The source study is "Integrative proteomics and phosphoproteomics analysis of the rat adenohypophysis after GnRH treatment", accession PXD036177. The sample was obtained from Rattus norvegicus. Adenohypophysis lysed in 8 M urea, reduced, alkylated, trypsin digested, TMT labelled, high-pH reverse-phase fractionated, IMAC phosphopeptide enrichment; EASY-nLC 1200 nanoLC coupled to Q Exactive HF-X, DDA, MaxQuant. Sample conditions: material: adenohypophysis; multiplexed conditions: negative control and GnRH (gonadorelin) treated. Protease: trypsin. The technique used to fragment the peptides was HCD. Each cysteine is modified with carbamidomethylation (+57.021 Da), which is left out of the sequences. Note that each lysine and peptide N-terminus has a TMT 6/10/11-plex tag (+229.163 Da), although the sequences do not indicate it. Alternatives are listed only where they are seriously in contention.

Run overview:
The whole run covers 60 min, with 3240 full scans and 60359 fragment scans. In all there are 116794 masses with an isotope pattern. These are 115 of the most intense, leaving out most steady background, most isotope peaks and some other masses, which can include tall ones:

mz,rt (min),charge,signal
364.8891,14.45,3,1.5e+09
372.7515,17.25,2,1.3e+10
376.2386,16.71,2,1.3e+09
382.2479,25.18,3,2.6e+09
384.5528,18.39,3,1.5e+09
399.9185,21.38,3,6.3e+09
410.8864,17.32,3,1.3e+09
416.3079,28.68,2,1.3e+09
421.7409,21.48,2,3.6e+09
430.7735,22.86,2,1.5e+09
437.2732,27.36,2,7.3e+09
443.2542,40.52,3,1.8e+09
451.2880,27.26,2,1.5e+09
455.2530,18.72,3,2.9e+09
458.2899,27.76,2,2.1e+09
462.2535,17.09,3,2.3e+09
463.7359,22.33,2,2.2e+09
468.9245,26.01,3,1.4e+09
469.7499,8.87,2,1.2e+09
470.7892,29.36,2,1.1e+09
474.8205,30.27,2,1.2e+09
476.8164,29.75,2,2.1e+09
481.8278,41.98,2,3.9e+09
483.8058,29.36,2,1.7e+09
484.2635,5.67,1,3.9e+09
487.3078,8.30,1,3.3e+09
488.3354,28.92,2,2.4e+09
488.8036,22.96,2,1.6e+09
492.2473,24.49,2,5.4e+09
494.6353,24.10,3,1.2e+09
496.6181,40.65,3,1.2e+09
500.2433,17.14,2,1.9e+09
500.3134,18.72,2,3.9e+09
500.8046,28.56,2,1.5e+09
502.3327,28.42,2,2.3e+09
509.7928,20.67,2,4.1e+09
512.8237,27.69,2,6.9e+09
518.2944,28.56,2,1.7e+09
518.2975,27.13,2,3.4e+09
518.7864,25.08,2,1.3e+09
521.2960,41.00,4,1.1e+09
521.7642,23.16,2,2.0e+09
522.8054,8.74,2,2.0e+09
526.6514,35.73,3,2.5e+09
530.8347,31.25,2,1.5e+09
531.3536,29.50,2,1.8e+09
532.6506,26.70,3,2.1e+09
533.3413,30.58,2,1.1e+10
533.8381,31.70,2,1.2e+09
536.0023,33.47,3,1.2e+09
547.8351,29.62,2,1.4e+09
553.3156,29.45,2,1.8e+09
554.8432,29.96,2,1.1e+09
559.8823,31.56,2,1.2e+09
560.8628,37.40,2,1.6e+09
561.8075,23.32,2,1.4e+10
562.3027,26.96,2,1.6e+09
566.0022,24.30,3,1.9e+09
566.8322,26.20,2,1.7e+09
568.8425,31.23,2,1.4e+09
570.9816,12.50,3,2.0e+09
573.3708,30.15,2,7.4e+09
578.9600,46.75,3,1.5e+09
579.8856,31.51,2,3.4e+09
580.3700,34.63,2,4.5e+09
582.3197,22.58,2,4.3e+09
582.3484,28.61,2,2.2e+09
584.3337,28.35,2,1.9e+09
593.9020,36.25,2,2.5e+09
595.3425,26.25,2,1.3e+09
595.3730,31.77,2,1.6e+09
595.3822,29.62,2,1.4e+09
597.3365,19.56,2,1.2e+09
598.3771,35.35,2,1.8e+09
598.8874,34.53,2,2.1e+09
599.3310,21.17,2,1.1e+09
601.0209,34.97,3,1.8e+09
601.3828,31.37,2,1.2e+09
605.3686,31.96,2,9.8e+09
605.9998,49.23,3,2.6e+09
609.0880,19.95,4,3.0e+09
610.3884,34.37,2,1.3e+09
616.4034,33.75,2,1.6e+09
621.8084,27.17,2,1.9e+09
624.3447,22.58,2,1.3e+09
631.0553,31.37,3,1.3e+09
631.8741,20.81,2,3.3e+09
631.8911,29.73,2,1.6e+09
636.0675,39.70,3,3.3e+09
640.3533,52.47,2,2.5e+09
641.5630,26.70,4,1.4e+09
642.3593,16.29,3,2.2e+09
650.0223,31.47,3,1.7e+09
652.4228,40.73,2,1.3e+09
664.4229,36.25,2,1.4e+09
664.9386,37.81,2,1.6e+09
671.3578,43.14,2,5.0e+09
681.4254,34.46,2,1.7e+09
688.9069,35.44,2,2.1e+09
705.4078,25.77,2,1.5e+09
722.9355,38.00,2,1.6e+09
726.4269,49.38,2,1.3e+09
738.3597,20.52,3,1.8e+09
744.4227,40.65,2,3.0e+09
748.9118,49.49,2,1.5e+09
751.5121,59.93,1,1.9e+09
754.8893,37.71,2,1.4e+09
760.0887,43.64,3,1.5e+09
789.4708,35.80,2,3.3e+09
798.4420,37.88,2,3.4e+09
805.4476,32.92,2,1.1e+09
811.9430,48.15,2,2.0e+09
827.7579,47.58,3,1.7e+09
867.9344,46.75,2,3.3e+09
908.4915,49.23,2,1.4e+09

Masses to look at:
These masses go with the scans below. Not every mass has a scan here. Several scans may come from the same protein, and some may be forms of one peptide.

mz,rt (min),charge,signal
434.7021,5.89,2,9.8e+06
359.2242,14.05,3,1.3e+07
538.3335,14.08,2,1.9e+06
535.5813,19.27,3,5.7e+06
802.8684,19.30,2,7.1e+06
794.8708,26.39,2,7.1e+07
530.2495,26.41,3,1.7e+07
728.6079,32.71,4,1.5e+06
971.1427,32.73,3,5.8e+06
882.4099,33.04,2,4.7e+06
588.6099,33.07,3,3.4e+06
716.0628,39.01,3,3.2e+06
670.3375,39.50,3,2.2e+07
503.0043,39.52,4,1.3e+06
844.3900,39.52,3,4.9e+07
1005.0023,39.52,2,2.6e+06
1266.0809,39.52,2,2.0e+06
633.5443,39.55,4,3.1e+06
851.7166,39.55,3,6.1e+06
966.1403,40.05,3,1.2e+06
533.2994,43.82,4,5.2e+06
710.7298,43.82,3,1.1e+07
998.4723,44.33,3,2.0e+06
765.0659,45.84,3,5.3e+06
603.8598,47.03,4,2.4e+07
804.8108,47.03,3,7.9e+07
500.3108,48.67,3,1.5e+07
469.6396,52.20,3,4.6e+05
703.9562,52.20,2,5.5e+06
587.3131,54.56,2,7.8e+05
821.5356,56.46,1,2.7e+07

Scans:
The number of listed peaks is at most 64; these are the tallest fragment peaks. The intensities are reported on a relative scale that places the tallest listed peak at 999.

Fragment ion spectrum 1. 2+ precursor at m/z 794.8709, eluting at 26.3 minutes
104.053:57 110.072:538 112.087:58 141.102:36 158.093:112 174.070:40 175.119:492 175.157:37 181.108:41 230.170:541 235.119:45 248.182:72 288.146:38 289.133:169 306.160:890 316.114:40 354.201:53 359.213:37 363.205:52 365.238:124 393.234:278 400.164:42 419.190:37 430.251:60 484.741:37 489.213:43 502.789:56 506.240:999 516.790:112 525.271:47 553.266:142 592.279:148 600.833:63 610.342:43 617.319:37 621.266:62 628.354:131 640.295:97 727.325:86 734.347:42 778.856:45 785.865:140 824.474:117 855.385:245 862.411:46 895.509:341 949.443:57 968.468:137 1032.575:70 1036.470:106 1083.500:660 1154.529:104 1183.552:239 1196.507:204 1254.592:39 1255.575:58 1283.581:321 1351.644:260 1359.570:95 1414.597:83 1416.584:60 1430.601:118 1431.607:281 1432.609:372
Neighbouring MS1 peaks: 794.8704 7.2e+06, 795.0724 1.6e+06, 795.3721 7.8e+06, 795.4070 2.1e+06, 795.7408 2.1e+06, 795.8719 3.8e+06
Assignment: YCSSQIDAEMR (firm, 99%)
From: Vitamin D-binding protein (Gc, P04276)
Fragment assignments: Imm-M (104.05); Imm-R-NH3 (112.09); y1-NH3 (158.09); y1 (175.12); tag ion (230.17); y2-NH3 (289.13); y2 (306.16); DAE internal (316.11); a1 (365.24); b1 (393.23); y4-NH3 (489.21); y4 (506.24); a2 (525.27); b2 (553.27); y5 (621.27); b3 (640.30); b4 (727.33); y6 (734.35); precursor-H2O^2 (785.87); b5 (855.39); y7 (862.41); y8 (949.44); b6 (968.47); y9 (1036.47); b7 (1083.50); b8 (1154.53); y10 (1196.51); a9 (1255.58); b9 (1283.58); b10 (1414.60)
Probable co-eluting peptide: EAPTPVAHPAPGGPEEQWQR/3 at m/z 795.07, with b2 (430.25); y4 (617.32); b4 (628.35); b6 (824.47); b7 (895.51); b8 (1032.58); y10 (1183.55); y11 (1254.59); y12 (1351.64)

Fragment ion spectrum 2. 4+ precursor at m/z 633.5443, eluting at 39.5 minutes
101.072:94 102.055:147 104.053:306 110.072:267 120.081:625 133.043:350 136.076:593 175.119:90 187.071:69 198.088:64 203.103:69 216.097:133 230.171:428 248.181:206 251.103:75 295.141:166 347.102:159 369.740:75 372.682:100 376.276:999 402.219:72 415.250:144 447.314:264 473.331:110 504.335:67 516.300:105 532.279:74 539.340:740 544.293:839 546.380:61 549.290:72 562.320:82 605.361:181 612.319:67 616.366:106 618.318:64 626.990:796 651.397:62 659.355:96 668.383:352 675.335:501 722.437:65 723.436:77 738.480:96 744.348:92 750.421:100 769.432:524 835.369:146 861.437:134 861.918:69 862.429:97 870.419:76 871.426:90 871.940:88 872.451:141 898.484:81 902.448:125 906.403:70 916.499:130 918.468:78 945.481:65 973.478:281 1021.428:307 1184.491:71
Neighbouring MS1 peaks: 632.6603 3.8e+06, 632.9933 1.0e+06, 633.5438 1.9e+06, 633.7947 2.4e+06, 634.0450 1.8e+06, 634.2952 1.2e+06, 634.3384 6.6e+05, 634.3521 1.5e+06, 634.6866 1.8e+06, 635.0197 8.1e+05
Assignment: GQEMCADYSENTFTEYK (firm, 99%)
From: Vitamin D-binding protein (Gc, P04276)
Fragment assignments: Imm-Q (101.07); Imm-E (102.06); Imm-M (104.05); Imm-F (120.08); Imm-C(cam) (133.04); Imm-Y (136.08); AD internal (187.07); NT-H2O internal (198.09); NT internal (216.10); tag ion (230.17); YS internal (251.10); CAD internal (347.10); y1 (376.28); b2 (415.25); a3 (516.30); y2 (539.34); b3 (544.29); y3 (668.38); b4 (675.34); y4 (769.43); b5 (835.37); y5-H2O (898.48); b6 (906.40); y5 (916.50); b7 (1021.43); b8 (1184.49)

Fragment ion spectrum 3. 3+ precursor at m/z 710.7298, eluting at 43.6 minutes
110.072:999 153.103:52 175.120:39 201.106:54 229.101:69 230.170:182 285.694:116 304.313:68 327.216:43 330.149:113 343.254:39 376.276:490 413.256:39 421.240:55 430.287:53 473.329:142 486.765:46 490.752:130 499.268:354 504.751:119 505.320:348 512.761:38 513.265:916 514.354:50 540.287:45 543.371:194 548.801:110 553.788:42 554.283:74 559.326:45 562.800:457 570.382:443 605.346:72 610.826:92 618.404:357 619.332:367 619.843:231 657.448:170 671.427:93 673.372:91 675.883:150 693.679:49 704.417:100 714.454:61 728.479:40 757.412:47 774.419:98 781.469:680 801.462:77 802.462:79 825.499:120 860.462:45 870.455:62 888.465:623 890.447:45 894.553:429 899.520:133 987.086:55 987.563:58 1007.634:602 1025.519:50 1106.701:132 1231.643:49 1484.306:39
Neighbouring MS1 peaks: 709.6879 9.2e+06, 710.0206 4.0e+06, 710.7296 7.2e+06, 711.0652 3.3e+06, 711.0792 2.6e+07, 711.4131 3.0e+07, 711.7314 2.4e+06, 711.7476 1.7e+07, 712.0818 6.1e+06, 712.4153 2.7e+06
Assignment: ISLPGQM(+15.99)TGTPMTPPK (firm, 99%)
From: Golgi reassembly stacking protein 2 (Gorasp2, A0A8I6A616)
Fragment assignments: tag ion (230.17); y3^2 (285.69); y4-H2O^2 (327.22); b1 (343.25); y1 (376.28); b2 (430.29); y2 (473.33); b3 (543.37); y3 (570.38); y4 (671.43); y5 (802.46); b6 (825.50); y6 (899.52); b10 (1231.64)
Probable co-eluting peptide: TEVNTNHVLIYIEK/3 at m/z 711.08, with y2 (505.32); b3 (559.33); y3 (618.40); b4 (673.37); b5 (774.42); y4 (781.47); b6 (888.47); y5 (894.55); y6 (1007.63); b7 (1025.52); y7 (1106.70)

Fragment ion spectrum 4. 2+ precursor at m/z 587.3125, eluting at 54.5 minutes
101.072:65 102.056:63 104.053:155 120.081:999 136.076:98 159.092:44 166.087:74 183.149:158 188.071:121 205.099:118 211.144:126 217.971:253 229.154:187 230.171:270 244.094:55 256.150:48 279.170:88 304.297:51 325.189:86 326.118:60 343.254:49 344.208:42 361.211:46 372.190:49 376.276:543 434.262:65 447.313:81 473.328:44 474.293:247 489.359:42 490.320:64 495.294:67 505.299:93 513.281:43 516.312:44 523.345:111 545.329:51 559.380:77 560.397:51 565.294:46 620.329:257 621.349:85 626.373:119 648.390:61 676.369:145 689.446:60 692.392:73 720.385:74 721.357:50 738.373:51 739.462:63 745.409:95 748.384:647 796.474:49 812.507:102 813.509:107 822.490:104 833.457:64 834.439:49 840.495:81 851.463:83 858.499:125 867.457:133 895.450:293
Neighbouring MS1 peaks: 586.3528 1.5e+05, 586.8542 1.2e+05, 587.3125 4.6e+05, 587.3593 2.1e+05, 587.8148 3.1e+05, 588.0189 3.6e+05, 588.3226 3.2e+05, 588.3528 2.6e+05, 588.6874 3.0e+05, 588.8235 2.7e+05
Assignment: GFADQFLF (firm, 98%)
From: Vitamin D-binding protein (Gc, P04276)
Fragment assignments: Imm-Q (101.07); Imm-F (120.08); y1 (166.09); tag ion (230.17); y2 (279.17); b2 (434.26); b3 (505.30); b4 (620.33); a5 (720.39); b5 (748.38); a6 (867.46); b6 (895.45)

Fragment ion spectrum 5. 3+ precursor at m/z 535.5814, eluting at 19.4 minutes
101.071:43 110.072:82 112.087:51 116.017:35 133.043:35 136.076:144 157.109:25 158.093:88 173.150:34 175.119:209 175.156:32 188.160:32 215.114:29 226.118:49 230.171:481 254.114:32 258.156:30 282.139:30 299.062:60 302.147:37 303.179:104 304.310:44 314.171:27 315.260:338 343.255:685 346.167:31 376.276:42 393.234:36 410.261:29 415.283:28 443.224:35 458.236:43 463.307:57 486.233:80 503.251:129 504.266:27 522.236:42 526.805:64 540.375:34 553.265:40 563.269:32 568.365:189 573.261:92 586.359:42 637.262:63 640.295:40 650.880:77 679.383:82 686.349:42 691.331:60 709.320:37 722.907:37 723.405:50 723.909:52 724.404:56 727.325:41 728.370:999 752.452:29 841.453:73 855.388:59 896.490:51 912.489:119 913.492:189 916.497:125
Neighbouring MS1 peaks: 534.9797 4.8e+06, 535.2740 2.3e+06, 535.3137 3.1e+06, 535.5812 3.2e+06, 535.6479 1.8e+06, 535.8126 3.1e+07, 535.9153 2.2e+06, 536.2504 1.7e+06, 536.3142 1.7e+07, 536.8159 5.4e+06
Compared with scan 1, this peptide measures about 16.00 Da heavier. Shared peaks include scan 1's b1, b2, b3, b4, b5 and y1. Shifted by that mass: that scan's y4 to 522.24, y5 to 637.26.
Assignment: YCSSQIDAEM(+15.99)R (good, 90%)
From: Vitamin D-binding protein (Gc, P04276)
Fragment assignments: Imm-Q (101.07); Imm-R-NH3 (112.09); Imm-C(cam) (133.04); Imm-Y (136.08); y1-H2O (157.11); y1-NH3 (158.09); y1 (175.12); tag ion (230.17); y2-CH4SO (258.16); b1 (393.23); y4-CH4SO (458.24); y4 (522.24); b2 (553.27); y5-CH4SO (573.26); y5 (637.26); b3 (640.30); y6-CH4SO (686.35); b4-H2O (709.32); b4 (727.33); b5 (855.39)

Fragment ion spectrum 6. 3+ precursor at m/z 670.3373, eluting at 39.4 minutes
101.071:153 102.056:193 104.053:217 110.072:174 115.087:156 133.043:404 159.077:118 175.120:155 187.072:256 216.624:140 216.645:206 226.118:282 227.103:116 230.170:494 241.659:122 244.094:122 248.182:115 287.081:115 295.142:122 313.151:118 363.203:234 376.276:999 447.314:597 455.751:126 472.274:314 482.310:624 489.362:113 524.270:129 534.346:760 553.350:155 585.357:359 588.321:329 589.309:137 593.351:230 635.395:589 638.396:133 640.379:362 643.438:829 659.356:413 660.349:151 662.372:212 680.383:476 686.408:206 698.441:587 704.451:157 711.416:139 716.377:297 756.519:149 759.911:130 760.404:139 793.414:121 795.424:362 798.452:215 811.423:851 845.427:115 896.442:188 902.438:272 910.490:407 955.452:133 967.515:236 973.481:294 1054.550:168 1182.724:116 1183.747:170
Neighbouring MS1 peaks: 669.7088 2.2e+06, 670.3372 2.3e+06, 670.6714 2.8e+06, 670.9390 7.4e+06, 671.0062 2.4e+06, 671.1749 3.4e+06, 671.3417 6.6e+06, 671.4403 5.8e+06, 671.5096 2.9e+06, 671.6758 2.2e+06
Assignment: SYLSMVGSCCTSAK (firm, 99%)
From: Vitamin D-binding protein (Gc, P04276)
Fragment assignments: Imm-M (104.05); Imm-C(cam) (133.04); tag ion (230.17); y1 (376.28); y2 (447.31); y3 (534.35); b3 (593.35); y4 (635.40); b4-H2O (662.37); b4 (680.38); b5-H2O (793.41); y5 (795.42); b5 (811.42); b6 (910.49); y6 (955.45); b7 (967.52); b8 (1054.55)

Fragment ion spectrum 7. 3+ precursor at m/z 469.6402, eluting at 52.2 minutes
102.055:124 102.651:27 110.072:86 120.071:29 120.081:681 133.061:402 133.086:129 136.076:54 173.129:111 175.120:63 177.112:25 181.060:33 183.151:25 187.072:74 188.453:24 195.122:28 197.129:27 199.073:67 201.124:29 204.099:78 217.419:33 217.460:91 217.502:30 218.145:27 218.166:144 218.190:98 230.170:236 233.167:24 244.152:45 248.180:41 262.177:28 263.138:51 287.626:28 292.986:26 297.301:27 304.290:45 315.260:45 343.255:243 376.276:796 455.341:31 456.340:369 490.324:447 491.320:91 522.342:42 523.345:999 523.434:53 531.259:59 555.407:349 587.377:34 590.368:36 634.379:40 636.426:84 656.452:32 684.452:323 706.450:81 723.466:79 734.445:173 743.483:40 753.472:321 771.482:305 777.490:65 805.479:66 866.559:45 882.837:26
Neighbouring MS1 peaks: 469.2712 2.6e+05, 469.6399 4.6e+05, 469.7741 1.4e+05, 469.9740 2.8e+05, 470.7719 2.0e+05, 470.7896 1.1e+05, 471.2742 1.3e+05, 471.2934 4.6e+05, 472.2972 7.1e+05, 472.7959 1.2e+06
Assignment: LLVESLFK (firm, 99%)
From: Follistatin-like 4 (Fstl4, A0A8I5ZYD0)
Fragment assignments: Imm-E (102.06); Imm-F (120.08); SL-CO internal (173.13); SL internal (201.12); tag ion (230.17); y2^2 (262.18); a1 (315.26); b1 (343.26); y1 (376.28); b2 (456.34); y2 (523.35); b3 (555.41); y3 (636.43); a4 (656.45); b4 (684.45); y4 (723.47); a5 (743.48); b5-H2O (753.47); b5 (771.48); b6-H2O (866.56)

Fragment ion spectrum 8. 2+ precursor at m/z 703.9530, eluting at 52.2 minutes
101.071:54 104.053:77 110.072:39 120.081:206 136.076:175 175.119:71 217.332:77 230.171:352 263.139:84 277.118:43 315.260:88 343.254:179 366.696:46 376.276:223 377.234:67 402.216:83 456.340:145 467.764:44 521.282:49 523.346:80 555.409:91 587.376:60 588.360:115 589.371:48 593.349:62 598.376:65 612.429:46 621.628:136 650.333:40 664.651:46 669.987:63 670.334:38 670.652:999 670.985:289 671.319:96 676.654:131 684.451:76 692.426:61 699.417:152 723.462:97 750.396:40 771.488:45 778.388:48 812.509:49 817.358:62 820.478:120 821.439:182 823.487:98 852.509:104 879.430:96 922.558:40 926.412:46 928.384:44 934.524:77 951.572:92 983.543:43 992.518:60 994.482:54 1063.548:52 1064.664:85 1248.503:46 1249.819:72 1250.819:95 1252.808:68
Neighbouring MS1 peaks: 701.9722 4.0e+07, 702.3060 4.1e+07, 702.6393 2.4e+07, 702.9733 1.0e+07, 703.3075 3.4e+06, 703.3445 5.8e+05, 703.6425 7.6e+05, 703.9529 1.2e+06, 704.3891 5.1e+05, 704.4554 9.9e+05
The same neutral mass as scan 7, in a different charge state and at about the same time. Recurring here: scan 7's b1, b2, b3, b4, b5, y1, y2 and y4.
Assignment: LLVESLFK (firm, 99%)
From: Follistatin-like 4 (Fstl4, A0A8I5ZYD0)
Fragment assignments: Imm-F (120.08); tag ion (230.17); a1 (315.26); b1 (343.25); y1 (376.28); b2 (456.34); y2 (523.35); b3 (555.41); b4 (684.45); y4 (723.46); b5 (771.49); y5 (852.51); y6 (951.57); y7 (1064.66)
Probable co-eluting peptide: VAPTPAGVFIDIPISNIR/3 at m/z 703.75, with y1 (175.12); b4 (598.38); y6 (699.42); b7 (823.49); b8 (922.56)

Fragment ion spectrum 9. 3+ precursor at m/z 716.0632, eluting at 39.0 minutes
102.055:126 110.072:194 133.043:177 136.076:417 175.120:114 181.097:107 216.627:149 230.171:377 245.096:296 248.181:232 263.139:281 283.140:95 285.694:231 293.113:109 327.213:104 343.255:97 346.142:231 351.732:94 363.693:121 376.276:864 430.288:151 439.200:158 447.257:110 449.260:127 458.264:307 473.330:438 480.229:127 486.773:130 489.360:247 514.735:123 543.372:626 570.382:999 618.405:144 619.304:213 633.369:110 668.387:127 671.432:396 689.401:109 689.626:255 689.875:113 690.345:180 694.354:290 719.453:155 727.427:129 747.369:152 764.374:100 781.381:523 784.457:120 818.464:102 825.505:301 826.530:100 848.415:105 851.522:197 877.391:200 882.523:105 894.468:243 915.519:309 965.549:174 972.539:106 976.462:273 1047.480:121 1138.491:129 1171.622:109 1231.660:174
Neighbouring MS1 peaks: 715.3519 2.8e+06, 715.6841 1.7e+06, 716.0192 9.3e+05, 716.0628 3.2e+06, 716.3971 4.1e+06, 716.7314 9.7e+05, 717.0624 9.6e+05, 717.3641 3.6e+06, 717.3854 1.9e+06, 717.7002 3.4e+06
Against scan 3, the neutral mass is about 16.00 Da heavier. The peaks in common include that scan's b3, b6, b10, y1, y2, y3, y3^2 and y4. Shifted by that mass: that scan's y5 to 818.46, y6 to 915.52.
Assignment: ISLPGQM(+15.99)TGTPM(+15.99)TPPK (firm, 99%)
From: Golgi reassembly stacking protein 2 (Gorasp2, A0A8I6A616)
Fragment assignments: tag ion (230.17); PGQ internal (283.14); y3^2 (285.69); y4-H2O^2 (327.21); b1 (343.26); TPM(+15.99) internal (346.14); y1 (376.28); b2 (430.29); y6-H2O^2 (449.26); y6^2 (458.26); y2 (473.33); b3 (543.37); y3 (570.38); y4 (671.43); y5 (818.46); b6 (825.51); y6-CH4SO (851.52); y6 (915.52); b7 (972.54); b10 (1231.66)

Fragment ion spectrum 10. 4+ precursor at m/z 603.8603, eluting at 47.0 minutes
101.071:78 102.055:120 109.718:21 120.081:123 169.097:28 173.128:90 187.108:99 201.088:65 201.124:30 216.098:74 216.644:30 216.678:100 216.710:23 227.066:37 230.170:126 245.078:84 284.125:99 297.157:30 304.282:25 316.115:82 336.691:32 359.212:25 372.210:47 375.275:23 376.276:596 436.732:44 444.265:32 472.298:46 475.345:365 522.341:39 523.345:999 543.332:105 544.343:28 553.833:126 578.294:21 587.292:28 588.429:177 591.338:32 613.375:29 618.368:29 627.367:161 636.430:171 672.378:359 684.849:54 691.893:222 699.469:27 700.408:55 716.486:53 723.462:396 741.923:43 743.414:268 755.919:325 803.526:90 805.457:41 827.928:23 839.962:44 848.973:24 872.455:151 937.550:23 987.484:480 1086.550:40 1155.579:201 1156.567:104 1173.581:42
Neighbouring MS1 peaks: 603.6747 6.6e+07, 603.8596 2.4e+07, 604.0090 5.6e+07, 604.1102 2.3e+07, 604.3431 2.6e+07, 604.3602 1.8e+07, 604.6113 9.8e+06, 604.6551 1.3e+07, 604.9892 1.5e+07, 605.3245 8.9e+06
Assignment: KFPSSTFEQVSQLVK (firm, 99%)
From: Vitamin D-binding protein (Gc, P04276)
Fragment assignments: Imm-Q (101.07); Imm-E (102.06); Imm-F (120.08); tag ion (230.17); y1 (376.28); y2 (475.35); b6^2 (553.83); y3 (588.43); b7-H2O^2 (618.37); b7^2 (627.37); b8^2 (691.89); y4-NH3 (699.47); y4 (716.49); b9^2 (755.92); y5 (803.53); b10^2 (805.46); y13^2 (839.96); b11^2 (848.97)

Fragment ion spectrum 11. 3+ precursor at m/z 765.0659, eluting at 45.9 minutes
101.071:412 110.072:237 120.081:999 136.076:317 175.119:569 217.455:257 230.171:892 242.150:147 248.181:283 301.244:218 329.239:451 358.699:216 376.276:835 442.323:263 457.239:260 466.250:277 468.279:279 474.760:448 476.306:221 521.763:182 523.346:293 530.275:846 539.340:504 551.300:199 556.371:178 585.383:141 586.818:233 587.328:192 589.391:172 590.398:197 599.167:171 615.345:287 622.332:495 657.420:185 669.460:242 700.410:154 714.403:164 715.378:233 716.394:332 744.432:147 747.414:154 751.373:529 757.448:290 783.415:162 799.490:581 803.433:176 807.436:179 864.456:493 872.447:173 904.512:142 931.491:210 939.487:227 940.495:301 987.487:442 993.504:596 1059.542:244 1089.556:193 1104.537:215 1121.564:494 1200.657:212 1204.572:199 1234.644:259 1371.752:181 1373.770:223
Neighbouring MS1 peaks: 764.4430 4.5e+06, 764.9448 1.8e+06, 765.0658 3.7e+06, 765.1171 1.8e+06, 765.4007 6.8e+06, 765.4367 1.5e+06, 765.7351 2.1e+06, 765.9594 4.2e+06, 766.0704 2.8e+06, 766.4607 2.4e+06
Assignment: THFTSQQLQELEATFQR (firm, 99%)
From: Pituitary homeobox 1 (Pitx1, Q99NA7) (or a close relative)
Fragment assignments: Imm-Q (101.07); Imm-H (110.07); Imm-F (120.08); y1 (175.12); tag ion (230.17); QL internal (242.15); b4^2 (358.70); b6-H2O^2 (457.24); b6^2 (466.25); b2 (468.28); b7-NH3^2 (521.76); b7^2 (530.28); y4 (551.30); b8^2 (586.82); b3 (615.35); y5 (622.33); b10^2 (715.38); b4 (716.39); y6 (751.37); b5 (803.43); y7 (864.46); b6 (931.49); b15-NH3^2 (987.49); y8 (993.50); b7 (1059.54); y9-NH3 (1104.54); y9 (1121.56); y10 (1234.64)

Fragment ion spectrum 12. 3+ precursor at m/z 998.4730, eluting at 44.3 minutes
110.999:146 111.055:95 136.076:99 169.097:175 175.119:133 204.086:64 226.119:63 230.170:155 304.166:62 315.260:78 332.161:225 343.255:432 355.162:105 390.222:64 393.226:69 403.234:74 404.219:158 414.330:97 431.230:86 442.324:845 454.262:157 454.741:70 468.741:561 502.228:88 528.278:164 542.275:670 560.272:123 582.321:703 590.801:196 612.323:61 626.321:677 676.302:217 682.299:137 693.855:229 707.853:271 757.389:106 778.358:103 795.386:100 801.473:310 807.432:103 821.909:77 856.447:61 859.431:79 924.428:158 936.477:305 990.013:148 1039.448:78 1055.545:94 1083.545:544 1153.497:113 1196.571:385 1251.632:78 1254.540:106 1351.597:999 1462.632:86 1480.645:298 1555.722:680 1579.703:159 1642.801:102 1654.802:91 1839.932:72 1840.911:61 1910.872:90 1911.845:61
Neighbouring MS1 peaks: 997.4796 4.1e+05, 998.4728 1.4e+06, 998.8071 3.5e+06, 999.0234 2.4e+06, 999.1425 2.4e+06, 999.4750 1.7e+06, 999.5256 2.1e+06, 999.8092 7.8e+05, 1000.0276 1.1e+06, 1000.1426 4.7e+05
Assignment: SHQPQEFPAYVEPTNDEICEAFR (firm, 99%)
From: Vitamin D-binding protein (Gc, P04276)
Fragment assignments: Imm-Y (136.08); PA internal (169.10); y1 (175.12); QP internal (226.12); tag ion (230.17); PAY internal (332.16); PQE internal (355.16); y3 (393.23); b5^2 (404.22); PAYV internal (431.23); b2 (454.26); b6^2 (468.74); PQEF internal (502.23); b7^2 (542.28); PAYVE internal (560.27); b3 (582.32); b8^2 (590.80); b9^2 (626.32); y11^2 (676.30); y5 (682.30); b10^2 (707.85); b11^2 (757.39); y6-NH3 (778.36); y6 (795.39); b5 (807.43); b12^2 (821.91); y7 (924.43); b6 (936.48); y8 (1039.45); a7 (1055.55); b7 (1083.55); y9 (1153.50); b9 (1251.63); y10 (1254.54); y11 (1351.60); y12-H2O (1462.63); y12 (1480.65); y13 (1579.70); b12 (1642.80); b14 (1840.91); y16 (1910.87)

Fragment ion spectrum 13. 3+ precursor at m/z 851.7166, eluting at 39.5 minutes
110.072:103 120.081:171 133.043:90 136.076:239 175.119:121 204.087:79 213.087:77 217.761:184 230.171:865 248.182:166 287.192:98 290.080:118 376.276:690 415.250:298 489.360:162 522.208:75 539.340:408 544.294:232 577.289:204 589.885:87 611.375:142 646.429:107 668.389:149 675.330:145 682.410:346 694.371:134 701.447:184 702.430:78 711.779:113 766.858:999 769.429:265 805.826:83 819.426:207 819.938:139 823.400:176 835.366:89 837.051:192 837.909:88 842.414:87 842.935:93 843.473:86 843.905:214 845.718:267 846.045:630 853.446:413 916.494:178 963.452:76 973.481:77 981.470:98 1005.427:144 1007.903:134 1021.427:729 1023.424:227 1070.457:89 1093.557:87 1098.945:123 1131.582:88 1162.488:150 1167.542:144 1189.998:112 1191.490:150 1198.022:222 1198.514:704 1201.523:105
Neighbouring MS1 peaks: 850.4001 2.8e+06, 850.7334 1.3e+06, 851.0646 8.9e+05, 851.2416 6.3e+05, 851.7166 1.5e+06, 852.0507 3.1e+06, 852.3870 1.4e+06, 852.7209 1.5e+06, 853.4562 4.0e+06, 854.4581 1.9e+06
Compared with scan 2, the neutral mass is about 21.98 Da heavier. Shared peaks include that scan's b4, b5, b7, y1, y2, y3, y4 and y5.
Assignment: GQEMCADYSENTFTEYK and a sodium ion in place of a proton (+21.982 Da), position not fixed by the fragments (good, 90%)
From: Vitamin D-binding protein (Gc, P04276)
Fragment assignments: Imm-F (120.08); Imm-C(cam) (133.04); Imm-Y (136.08); tag ion (230.17); b1 (287.19); y1 (376.28); b2 (415.25); y2 (539.34); b3 (544.29); y3 (668.39); b4 (675.33); y10^2 (766.86); y4 (769.43); b5 (835.37); precursor-H2O^3 (845.72); precursor-NH3^3 (846.05); y5 (916.49); y14^2 (1005.43); b7 (1021.43); y7 (1131.58)

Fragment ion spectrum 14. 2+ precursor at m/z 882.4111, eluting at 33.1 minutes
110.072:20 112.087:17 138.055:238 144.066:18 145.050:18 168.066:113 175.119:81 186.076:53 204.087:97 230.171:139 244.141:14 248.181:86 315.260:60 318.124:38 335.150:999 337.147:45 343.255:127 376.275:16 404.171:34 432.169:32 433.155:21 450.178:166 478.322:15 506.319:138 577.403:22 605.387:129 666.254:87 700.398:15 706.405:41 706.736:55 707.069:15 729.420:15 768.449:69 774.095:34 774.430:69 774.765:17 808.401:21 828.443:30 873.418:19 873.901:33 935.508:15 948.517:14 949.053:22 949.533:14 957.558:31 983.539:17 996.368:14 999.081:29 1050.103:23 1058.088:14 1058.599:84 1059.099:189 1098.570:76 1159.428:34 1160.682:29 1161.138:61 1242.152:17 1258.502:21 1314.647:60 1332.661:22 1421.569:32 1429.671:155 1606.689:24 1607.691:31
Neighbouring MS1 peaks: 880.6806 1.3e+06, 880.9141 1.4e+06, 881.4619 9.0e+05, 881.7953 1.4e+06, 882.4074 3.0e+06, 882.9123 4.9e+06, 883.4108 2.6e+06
Assignment: LYVYNTDTDN(+0.98)CR (firm, 99%)
From: Golgi reassembly stacking protein 2 (Gorasp2, A0A8I6A616)
Fragment assignments: Imm-R-NH3 (112.09); y1 (175.12); tag ion (230.17); a1 (315.26); y2-NH3 (318.12); y2 (335.15); b1 (343.26); y3-H2O (432.17); y3-NH3 (433.16); y3 (450.18); a2 (478.32); b2 (506.32); b3 (605.39); y5 (666.25); b4 (768.45); precursor-NH3^2 (873.90); b6 (983.54); y8 (996.37); b7 (1098.57); y9 (1159.43); y10 (1258.50); b9 (1314.65); y11 (1421.57); b10 (1429.67)

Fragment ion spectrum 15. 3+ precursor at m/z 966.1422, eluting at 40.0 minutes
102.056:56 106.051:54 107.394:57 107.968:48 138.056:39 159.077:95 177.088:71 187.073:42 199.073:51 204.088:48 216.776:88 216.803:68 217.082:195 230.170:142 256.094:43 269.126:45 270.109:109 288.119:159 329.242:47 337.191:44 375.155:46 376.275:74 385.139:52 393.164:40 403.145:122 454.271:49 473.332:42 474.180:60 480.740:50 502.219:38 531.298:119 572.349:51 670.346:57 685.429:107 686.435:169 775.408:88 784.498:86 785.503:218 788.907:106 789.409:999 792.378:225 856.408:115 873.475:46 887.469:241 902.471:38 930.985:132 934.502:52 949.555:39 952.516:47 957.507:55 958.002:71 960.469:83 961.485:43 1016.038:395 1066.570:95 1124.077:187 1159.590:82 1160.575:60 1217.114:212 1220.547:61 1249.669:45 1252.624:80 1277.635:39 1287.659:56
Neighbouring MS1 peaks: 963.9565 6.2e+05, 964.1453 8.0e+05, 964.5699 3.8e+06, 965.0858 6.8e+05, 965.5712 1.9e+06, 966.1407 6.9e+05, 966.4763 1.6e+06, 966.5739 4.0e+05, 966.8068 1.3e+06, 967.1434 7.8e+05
Assignment: VSDCTPAMEKPVSAVTDAN(+0.98)ASEAS (good, 95%)
From: Golgi reassembly stacking protein 2 (Gorasp2, A0A8I6A616)
Fragment assignments: Imm-E (102.06); y1 (106.05); y2-H2O (159.08); y2 (177.09); DA internal (187.07); TD-H2O internal (199.07); TD internal (217.08); tag ion (230.17); y3-H2O (288.12); b1 (329.24); y4-H2O (375.16); y4 (393.16); TDAN(+0.98) internal (403.15); PVSAV internal (454.27); b3 (531.30); b10^2 (789.41); b5 (792.38); b12^2 (887.47); b13^2 (930.99); b14-H2O^2 (957.51); b14-H2O^2 13C (958.00); b7 (960.47); b15^2 (1016.04); b16^2 (1066.57); b17^2 (1124.08); b18^2 (1159.59); b19^2 (1217.11); b9 (1220.55); b20^2 (1252.62)

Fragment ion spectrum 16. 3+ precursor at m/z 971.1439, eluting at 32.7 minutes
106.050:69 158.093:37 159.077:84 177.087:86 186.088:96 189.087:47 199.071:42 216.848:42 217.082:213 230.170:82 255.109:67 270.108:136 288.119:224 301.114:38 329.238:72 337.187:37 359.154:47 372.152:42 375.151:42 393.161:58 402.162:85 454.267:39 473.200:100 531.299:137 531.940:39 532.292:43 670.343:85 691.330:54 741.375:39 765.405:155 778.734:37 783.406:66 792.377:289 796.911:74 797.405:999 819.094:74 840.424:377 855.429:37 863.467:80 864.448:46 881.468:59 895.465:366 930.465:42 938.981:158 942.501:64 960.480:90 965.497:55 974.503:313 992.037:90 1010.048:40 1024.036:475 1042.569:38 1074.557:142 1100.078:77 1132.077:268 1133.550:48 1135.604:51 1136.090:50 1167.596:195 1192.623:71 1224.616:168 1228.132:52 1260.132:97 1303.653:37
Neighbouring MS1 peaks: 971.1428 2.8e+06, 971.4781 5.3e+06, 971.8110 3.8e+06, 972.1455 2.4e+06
Against scan 15, this peptide measures about 15.01 Da heavier. Recurring here: scan 15's b1, b3, b5, y1, y2 and y4. Moved by the same mass, divided by the ion's charge: scan 15's b19^2 to 1224.62, b20^2 to 1260.13.
Assignment: VSDCTPAM(+15.99)EKPVSAVTDANASEAS (firm, 99%)
From: Golgi reassembly stacking protein 2 (Gorasp2, A0A8I6A616)
Fragment assignments: y1 (106.05); AN-CO internal (158.09); y2-H2O (159.08); y2 (177.09); AN internal (186.09); TD-CO internal (189.09); TD-H2O internal (199.07); TD internal (217.08); tag ion (230.17); y3-H2O (288.12); DAN internal (301.11); b1 (329.24); DANA internal (372.15); y4-H2O (375.15); y4 (393.16); TDAN internal (402.16); PVSAV internal (454.27); b3 (531.30); b4 (691.33); b5 (792.38); b10^2 (797.41); b12^2 (895.47); b13-NH3^2 (930.47); b13^2 (938.98); b14-H2O^2 (965.50); b14^2 (974.50); b15^2 (1024.04); b16^2 (1074.56); b17^2 (1132.08); b18^2 (1167.60); b19^2 (1224.62); b20^2 (1260.13); b21^2 (1303.65)

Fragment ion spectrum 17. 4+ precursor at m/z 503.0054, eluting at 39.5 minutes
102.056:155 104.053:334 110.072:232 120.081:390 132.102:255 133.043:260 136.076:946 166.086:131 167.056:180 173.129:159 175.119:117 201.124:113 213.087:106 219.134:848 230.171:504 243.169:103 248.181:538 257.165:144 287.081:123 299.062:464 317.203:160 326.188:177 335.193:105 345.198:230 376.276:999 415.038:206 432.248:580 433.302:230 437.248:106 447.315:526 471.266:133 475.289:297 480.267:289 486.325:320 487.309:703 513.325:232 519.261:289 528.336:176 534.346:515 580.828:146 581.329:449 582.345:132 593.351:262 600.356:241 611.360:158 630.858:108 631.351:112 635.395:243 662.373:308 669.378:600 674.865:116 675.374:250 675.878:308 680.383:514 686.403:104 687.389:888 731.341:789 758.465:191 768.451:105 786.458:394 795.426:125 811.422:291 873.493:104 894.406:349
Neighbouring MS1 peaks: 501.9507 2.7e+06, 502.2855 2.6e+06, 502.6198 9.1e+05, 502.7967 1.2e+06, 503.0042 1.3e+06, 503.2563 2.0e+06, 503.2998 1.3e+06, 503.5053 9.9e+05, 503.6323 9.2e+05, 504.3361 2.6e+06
Same neutral mass as scan 6, in a different charge state and at about the same time. The peaks in common include that scan's b3, b4, b5, y1, y2, y3, y4 and y5.
Assignment: SYLSMVGSCCTSAK (firm, 99%)
From: Vitamin D-binding protein (Gc, P04276)
Fragment assignments: Imm-M (104.05); Imm-C(cam) (133.04); Imm-Y (136.08); tag ion (230.17); b1 (317.20); y1 (376.28); y2 (447.32); b2 (480.27); y3 (534.35); b3 (593.35); y4 (635.40); b4-H2O (662.37); b4 (680.38); y5 (795.43); b5 (811.42)

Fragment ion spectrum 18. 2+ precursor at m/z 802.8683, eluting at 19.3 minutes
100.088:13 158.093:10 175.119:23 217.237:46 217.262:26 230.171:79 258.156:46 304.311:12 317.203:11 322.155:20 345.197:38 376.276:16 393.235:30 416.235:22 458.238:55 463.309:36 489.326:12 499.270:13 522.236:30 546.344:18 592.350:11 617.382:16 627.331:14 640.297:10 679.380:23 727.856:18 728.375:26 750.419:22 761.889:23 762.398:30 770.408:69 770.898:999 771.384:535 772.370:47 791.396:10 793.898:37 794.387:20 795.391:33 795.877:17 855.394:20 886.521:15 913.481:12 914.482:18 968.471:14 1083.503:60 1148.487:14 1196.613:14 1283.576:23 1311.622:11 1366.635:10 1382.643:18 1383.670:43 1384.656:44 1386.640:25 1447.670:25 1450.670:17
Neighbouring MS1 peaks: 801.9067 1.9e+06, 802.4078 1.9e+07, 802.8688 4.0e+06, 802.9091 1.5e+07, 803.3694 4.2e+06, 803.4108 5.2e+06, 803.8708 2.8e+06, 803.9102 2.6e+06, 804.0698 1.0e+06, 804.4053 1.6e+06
The same neutral mass as scan 5, at another charge and at about the same time. The peaks in common include scan 5's b1, b3, b5, y1 and y4.
Assignment: YCSSQIDAEM(+15.99)R (good, 90%)
From: Vitamin D-binding protein (Gc, P04276)
Fragment assignments: y1-NH3 (158.09); y1 (175.12); tag ion (230.17); y2-CH4SO (258.16); y2 (322.16); b1 (393.24); y4-CH4SO (458.24); y4 (522.24); b3 (640.30); b5 (855.39); b6 (968.47); b7 (1083.50); b9 (1283.58)

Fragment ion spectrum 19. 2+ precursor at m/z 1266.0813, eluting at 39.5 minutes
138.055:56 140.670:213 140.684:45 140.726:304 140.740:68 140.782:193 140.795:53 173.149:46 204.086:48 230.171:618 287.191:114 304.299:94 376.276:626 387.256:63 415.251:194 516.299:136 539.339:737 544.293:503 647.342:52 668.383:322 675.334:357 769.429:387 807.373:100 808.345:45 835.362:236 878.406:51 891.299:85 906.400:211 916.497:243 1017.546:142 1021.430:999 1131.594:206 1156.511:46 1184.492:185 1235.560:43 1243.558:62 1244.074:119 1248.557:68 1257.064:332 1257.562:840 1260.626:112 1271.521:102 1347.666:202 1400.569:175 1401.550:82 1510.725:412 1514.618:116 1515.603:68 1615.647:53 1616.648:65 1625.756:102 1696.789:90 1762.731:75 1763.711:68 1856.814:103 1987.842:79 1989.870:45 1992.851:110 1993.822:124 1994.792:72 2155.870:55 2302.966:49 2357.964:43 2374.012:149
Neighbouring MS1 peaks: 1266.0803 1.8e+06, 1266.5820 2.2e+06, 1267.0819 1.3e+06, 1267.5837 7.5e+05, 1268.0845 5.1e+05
The same neutral mass as scan 2, at another charge and at about the same time. Recurring here: scan 2's b6, b7, b8, y1, y2, y3, y4 and y5.
Assignment: GQEMCADYSENTFTEYK (firm, 99%)
From: Vitamin D-binding protein (Gc, P04276)
Fragment assignments: tag ion (230.17); b1 (287.19); y1 (376.28); a2 (387.26); b2 (415.25); a3 (516.30); y2 (539.34); b3 (544.29); a4 (647.34); y3 (668.38); b4 (675.33); y4 (769.43); a5 (807.37); b5 (835.36); a6 (878.41); b6 (906.40); y5 (916.50); y6 (1017.55); b7 (1021.43); y7 (1131.59); b8 (1184.49); precursor-H2O^2 (1257.06); precursor-NH3^2 (1257.56); y8 (1260.63); b9 (1271.52); y9 (1347.67); b10 (1400.57); y10 (1510.73); b11 (1514.62); b12 (1615.65); b12 13C (1616.65); y11 (1625.76); y12 (1696.79); b13 (1762.73); y13 (1856.81); y14 (1987.84); b16 (2155.87)

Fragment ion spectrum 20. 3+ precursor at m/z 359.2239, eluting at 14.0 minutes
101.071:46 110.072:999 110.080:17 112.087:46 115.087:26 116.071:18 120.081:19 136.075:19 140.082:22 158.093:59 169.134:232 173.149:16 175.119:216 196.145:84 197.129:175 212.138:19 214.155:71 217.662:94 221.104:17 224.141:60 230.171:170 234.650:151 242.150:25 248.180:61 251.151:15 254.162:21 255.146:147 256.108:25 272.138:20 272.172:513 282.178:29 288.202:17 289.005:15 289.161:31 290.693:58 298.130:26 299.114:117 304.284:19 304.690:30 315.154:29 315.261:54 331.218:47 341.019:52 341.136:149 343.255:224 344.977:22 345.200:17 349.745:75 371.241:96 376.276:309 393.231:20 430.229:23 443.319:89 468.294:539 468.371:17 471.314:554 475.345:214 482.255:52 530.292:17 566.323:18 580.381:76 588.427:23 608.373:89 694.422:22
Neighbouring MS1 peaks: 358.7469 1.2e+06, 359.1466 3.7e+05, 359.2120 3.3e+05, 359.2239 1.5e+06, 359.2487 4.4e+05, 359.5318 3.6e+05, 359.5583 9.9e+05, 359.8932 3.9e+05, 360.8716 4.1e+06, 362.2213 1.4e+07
Assignment: LQHPVPR (firm, 99%)
From: Transforming, acidic coiled-coil containing protein 2 (Tacc2, A0A0G2K598)
Fragment assignments: Imm-Q (101.07); Imm-H (110.07); Imm-R-NH3 (112.09); y1-NH3 (158.09); PV-CO internal (169.13); y1 (175.12); PV internal (197.13); tag ion (230.17); y4^2 (234.65); y2-H2O (254.16); y2-NH3 (255.15); y2 (272.17); b3^2 (304.69); a1 (315.26); b1 (343.26); y3 (371.24); a2 (443.32); y4 (468.29); b2 (471.31); a3 (580.38); b3 (608.37)

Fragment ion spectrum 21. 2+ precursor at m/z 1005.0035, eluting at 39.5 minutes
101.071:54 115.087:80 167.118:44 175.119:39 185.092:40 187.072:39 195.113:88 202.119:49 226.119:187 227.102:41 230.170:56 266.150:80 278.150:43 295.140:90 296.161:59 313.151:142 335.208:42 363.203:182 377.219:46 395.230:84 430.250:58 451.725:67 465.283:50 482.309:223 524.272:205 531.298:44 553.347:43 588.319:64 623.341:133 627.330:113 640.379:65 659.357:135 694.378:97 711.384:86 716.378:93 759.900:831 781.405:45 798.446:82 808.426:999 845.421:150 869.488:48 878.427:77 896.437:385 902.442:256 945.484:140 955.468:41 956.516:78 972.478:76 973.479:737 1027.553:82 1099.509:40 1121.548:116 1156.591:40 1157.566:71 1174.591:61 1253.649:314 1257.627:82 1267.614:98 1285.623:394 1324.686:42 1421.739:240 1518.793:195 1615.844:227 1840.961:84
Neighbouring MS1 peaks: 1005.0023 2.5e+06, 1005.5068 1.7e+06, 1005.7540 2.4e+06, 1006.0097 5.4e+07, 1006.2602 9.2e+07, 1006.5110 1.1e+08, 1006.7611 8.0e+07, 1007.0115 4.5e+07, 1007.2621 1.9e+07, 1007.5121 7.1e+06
Assignment: SYLSMVGSCCTSAK (tentative, 50%); SSPSSSPTLERGQM(+15.99)GSR (speculative, 10%)
From: Vitamin D-binding protein (Gc, P04276), if the peptide is right
Fragment assignments (first sequence): tag ion (230.17); y6 (955.47); y8 (1099.51)

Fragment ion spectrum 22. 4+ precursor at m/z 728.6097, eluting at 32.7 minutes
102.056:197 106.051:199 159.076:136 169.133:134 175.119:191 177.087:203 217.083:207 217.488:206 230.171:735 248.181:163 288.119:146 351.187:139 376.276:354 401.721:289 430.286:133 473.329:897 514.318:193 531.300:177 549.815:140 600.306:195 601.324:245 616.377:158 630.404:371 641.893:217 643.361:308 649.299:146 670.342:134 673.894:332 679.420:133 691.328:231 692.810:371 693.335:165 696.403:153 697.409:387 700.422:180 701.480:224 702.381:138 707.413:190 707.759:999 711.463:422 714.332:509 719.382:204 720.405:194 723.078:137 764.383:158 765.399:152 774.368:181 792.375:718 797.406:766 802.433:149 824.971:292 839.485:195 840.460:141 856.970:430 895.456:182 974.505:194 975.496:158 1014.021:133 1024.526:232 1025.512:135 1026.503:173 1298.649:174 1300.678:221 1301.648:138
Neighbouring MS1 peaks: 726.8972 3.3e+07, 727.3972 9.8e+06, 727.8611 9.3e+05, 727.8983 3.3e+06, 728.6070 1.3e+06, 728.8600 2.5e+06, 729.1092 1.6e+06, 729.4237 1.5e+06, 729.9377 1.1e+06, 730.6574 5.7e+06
Same neutral mass as scan 16, in a different charge state and at about the same time. Recurring here: that scan's b3, b4, b5, b10^2, b12^2, b14^2, y1 and y2.
Assignment: VSDCTPAM(+15.99)EKPVSAVTDANASEAS (good, 90%)
From: Golgi reassembly stacking protein 2 (Gorasp2, A0A8I6A616)
Fragment assignments: Imm-E (102.06); y1 (106.05); y2-H2O (159.08); y2 (177.09); tag ion (230.17); y3-H2O (288.12); b3 (531.30); b4 (691.33); a5 (764.38); b5-H2O (774.37); b5 (792.38); b10^2 (797.41); b12^2 (895.46); b14^2 (974.51)

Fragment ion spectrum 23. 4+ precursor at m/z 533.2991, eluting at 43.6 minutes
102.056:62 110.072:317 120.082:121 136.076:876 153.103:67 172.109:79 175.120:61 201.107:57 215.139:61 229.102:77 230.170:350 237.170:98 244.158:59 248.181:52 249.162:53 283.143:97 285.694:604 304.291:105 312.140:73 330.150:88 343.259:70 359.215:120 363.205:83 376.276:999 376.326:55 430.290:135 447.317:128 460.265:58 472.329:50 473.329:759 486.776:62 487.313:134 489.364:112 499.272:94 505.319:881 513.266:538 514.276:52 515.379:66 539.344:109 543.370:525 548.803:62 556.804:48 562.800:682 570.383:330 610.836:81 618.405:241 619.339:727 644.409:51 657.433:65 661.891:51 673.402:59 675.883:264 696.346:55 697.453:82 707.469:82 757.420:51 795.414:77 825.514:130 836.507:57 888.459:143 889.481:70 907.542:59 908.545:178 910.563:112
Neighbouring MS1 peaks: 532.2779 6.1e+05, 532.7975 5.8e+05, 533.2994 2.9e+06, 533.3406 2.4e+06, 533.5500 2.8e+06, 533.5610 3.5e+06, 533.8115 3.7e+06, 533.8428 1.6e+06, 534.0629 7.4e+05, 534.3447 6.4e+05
Same neutral mass as scan 3, in a different charge state and at about the same time. Recurring here: scan 3's b1, b2, b3, b6, y1, y2, y3 and y3^2.
Assignment: ISLPGQM(+15.99)TGTPMTPPK (fair, 65%); ISLPGQMTGTPM(+15.99)TPPK (speculative, 30%)
From: Golgi reassembly stacking protein 2 (Gorasp2, A0A8I6A616)
Fragment assignments (first sequence): tag ion (230.17); y2^2 (237.17); PGQ internal (283.14); y3^2 (285.69); TPM-H2O internal (312.14); TPM internal (330.15); b1 (343.26); y1 (376.28); b2 (430.29); y2 (473.33); a3 (515.38); b3 (543.37); y3 (570.38); b5 (697.45); b6 (825.51); b7-CH4SO (908.55)

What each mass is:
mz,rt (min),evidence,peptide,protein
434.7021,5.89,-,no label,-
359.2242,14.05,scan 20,LQHPVPR,Tacc2
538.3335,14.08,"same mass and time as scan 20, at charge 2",LQHPVPR,Tacc2
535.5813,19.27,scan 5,YCSSQIDAEM(+15.99)R,Gc
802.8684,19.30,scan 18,YCSSQIDAEM(+15.99)R,Gc
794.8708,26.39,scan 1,YCSSQIDAEMR,Gc
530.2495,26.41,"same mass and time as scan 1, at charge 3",YCSSQIDAEMR,Gc
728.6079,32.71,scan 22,VSDCTPAM(+15.99)EKPVSAVTDANASEAS,Gorasp2
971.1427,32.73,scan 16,VSDCTPAM(+15.99)EKPVSAVTDANASEAS,Gorasp2
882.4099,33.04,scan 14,LYVYNTDTDN(+0.98)CR,Gorasp2
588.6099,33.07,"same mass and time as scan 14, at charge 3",LYVYNTDTDN(+0.98)CR,Gorasp2
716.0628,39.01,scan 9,ISLPGQM(+15.99)TGTPM(+15.99)TPPK,Gorasp2
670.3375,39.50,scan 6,SYLSMVGSCCTSAK,Gc
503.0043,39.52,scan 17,SYLSMVGSCCTSAK,Gc
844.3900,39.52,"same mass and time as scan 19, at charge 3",GQEMCADYSENTFTEYK,Gc
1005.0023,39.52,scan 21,SYLSMVGSCCTSAK (only a guess),"Gc, if the peptide is right"
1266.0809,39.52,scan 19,GQEMCADYSENTFTEYK,Gc
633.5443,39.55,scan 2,GQEMCADYSENTFTEYK,Gc
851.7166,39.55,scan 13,GQEMCADYSENTFTEYK with a sodium ion in place of a proton (+21.982 Da); the site is not settled,Gc
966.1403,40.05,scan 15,VSDCTPAMEKPVSAVTDAN(+0.98)ASEAS,Gorasp2
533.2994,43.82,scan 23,ISLPGQM(+15.99)TGTPMTPPK (site uncertain),Gorasp2
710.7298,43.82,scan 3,ISLPGQM(+15.99)TGTPMTPPK,Gorasp2
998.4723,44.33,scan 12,SHQPQEFPAYVEPTNDEICEAFR,Gc
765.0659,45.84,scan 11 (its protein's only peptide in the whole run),THFTSQQLQELEATFQR,Pitx1 (or a close relative) (rests on one peptide)
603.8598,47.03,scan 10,KFPSSTFEQVSQLVK,Gc
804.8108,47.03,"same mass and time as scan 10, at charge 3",KFPSSTFEQVSQLVK,Gc
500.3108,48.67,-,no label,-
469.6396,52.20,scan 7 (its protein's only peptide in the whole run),LLVESLFK,Fstl4 (rests on one peptide)
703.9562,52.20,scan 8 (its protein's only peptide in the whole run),LLVESLFK,Fstl4 (rests on one peptide)
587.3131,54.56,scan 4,GFADQFLF,Gc
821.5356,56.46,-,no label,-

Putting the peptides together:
- Scans 1, 2, 4, 5, 6, 10, 12, 13, 17, 18 and 19: 6 peptides of Vitamin D-binding protein (Gc, P04276). These scans cover residues 51-65, 127-149, 154-161, 181-194, 403-419 and 461-471 of its 476 residues. Scan 21 may belong here too.
- Scans 3, 9, 14, 15, 16, 22 and 23: 3 peptides of Golgi reassembly stacking protein 2 (Gorasp2, A0A8I6A616). These scans cover residues 163-174, 213-228 and 431-454 of its 454 residues.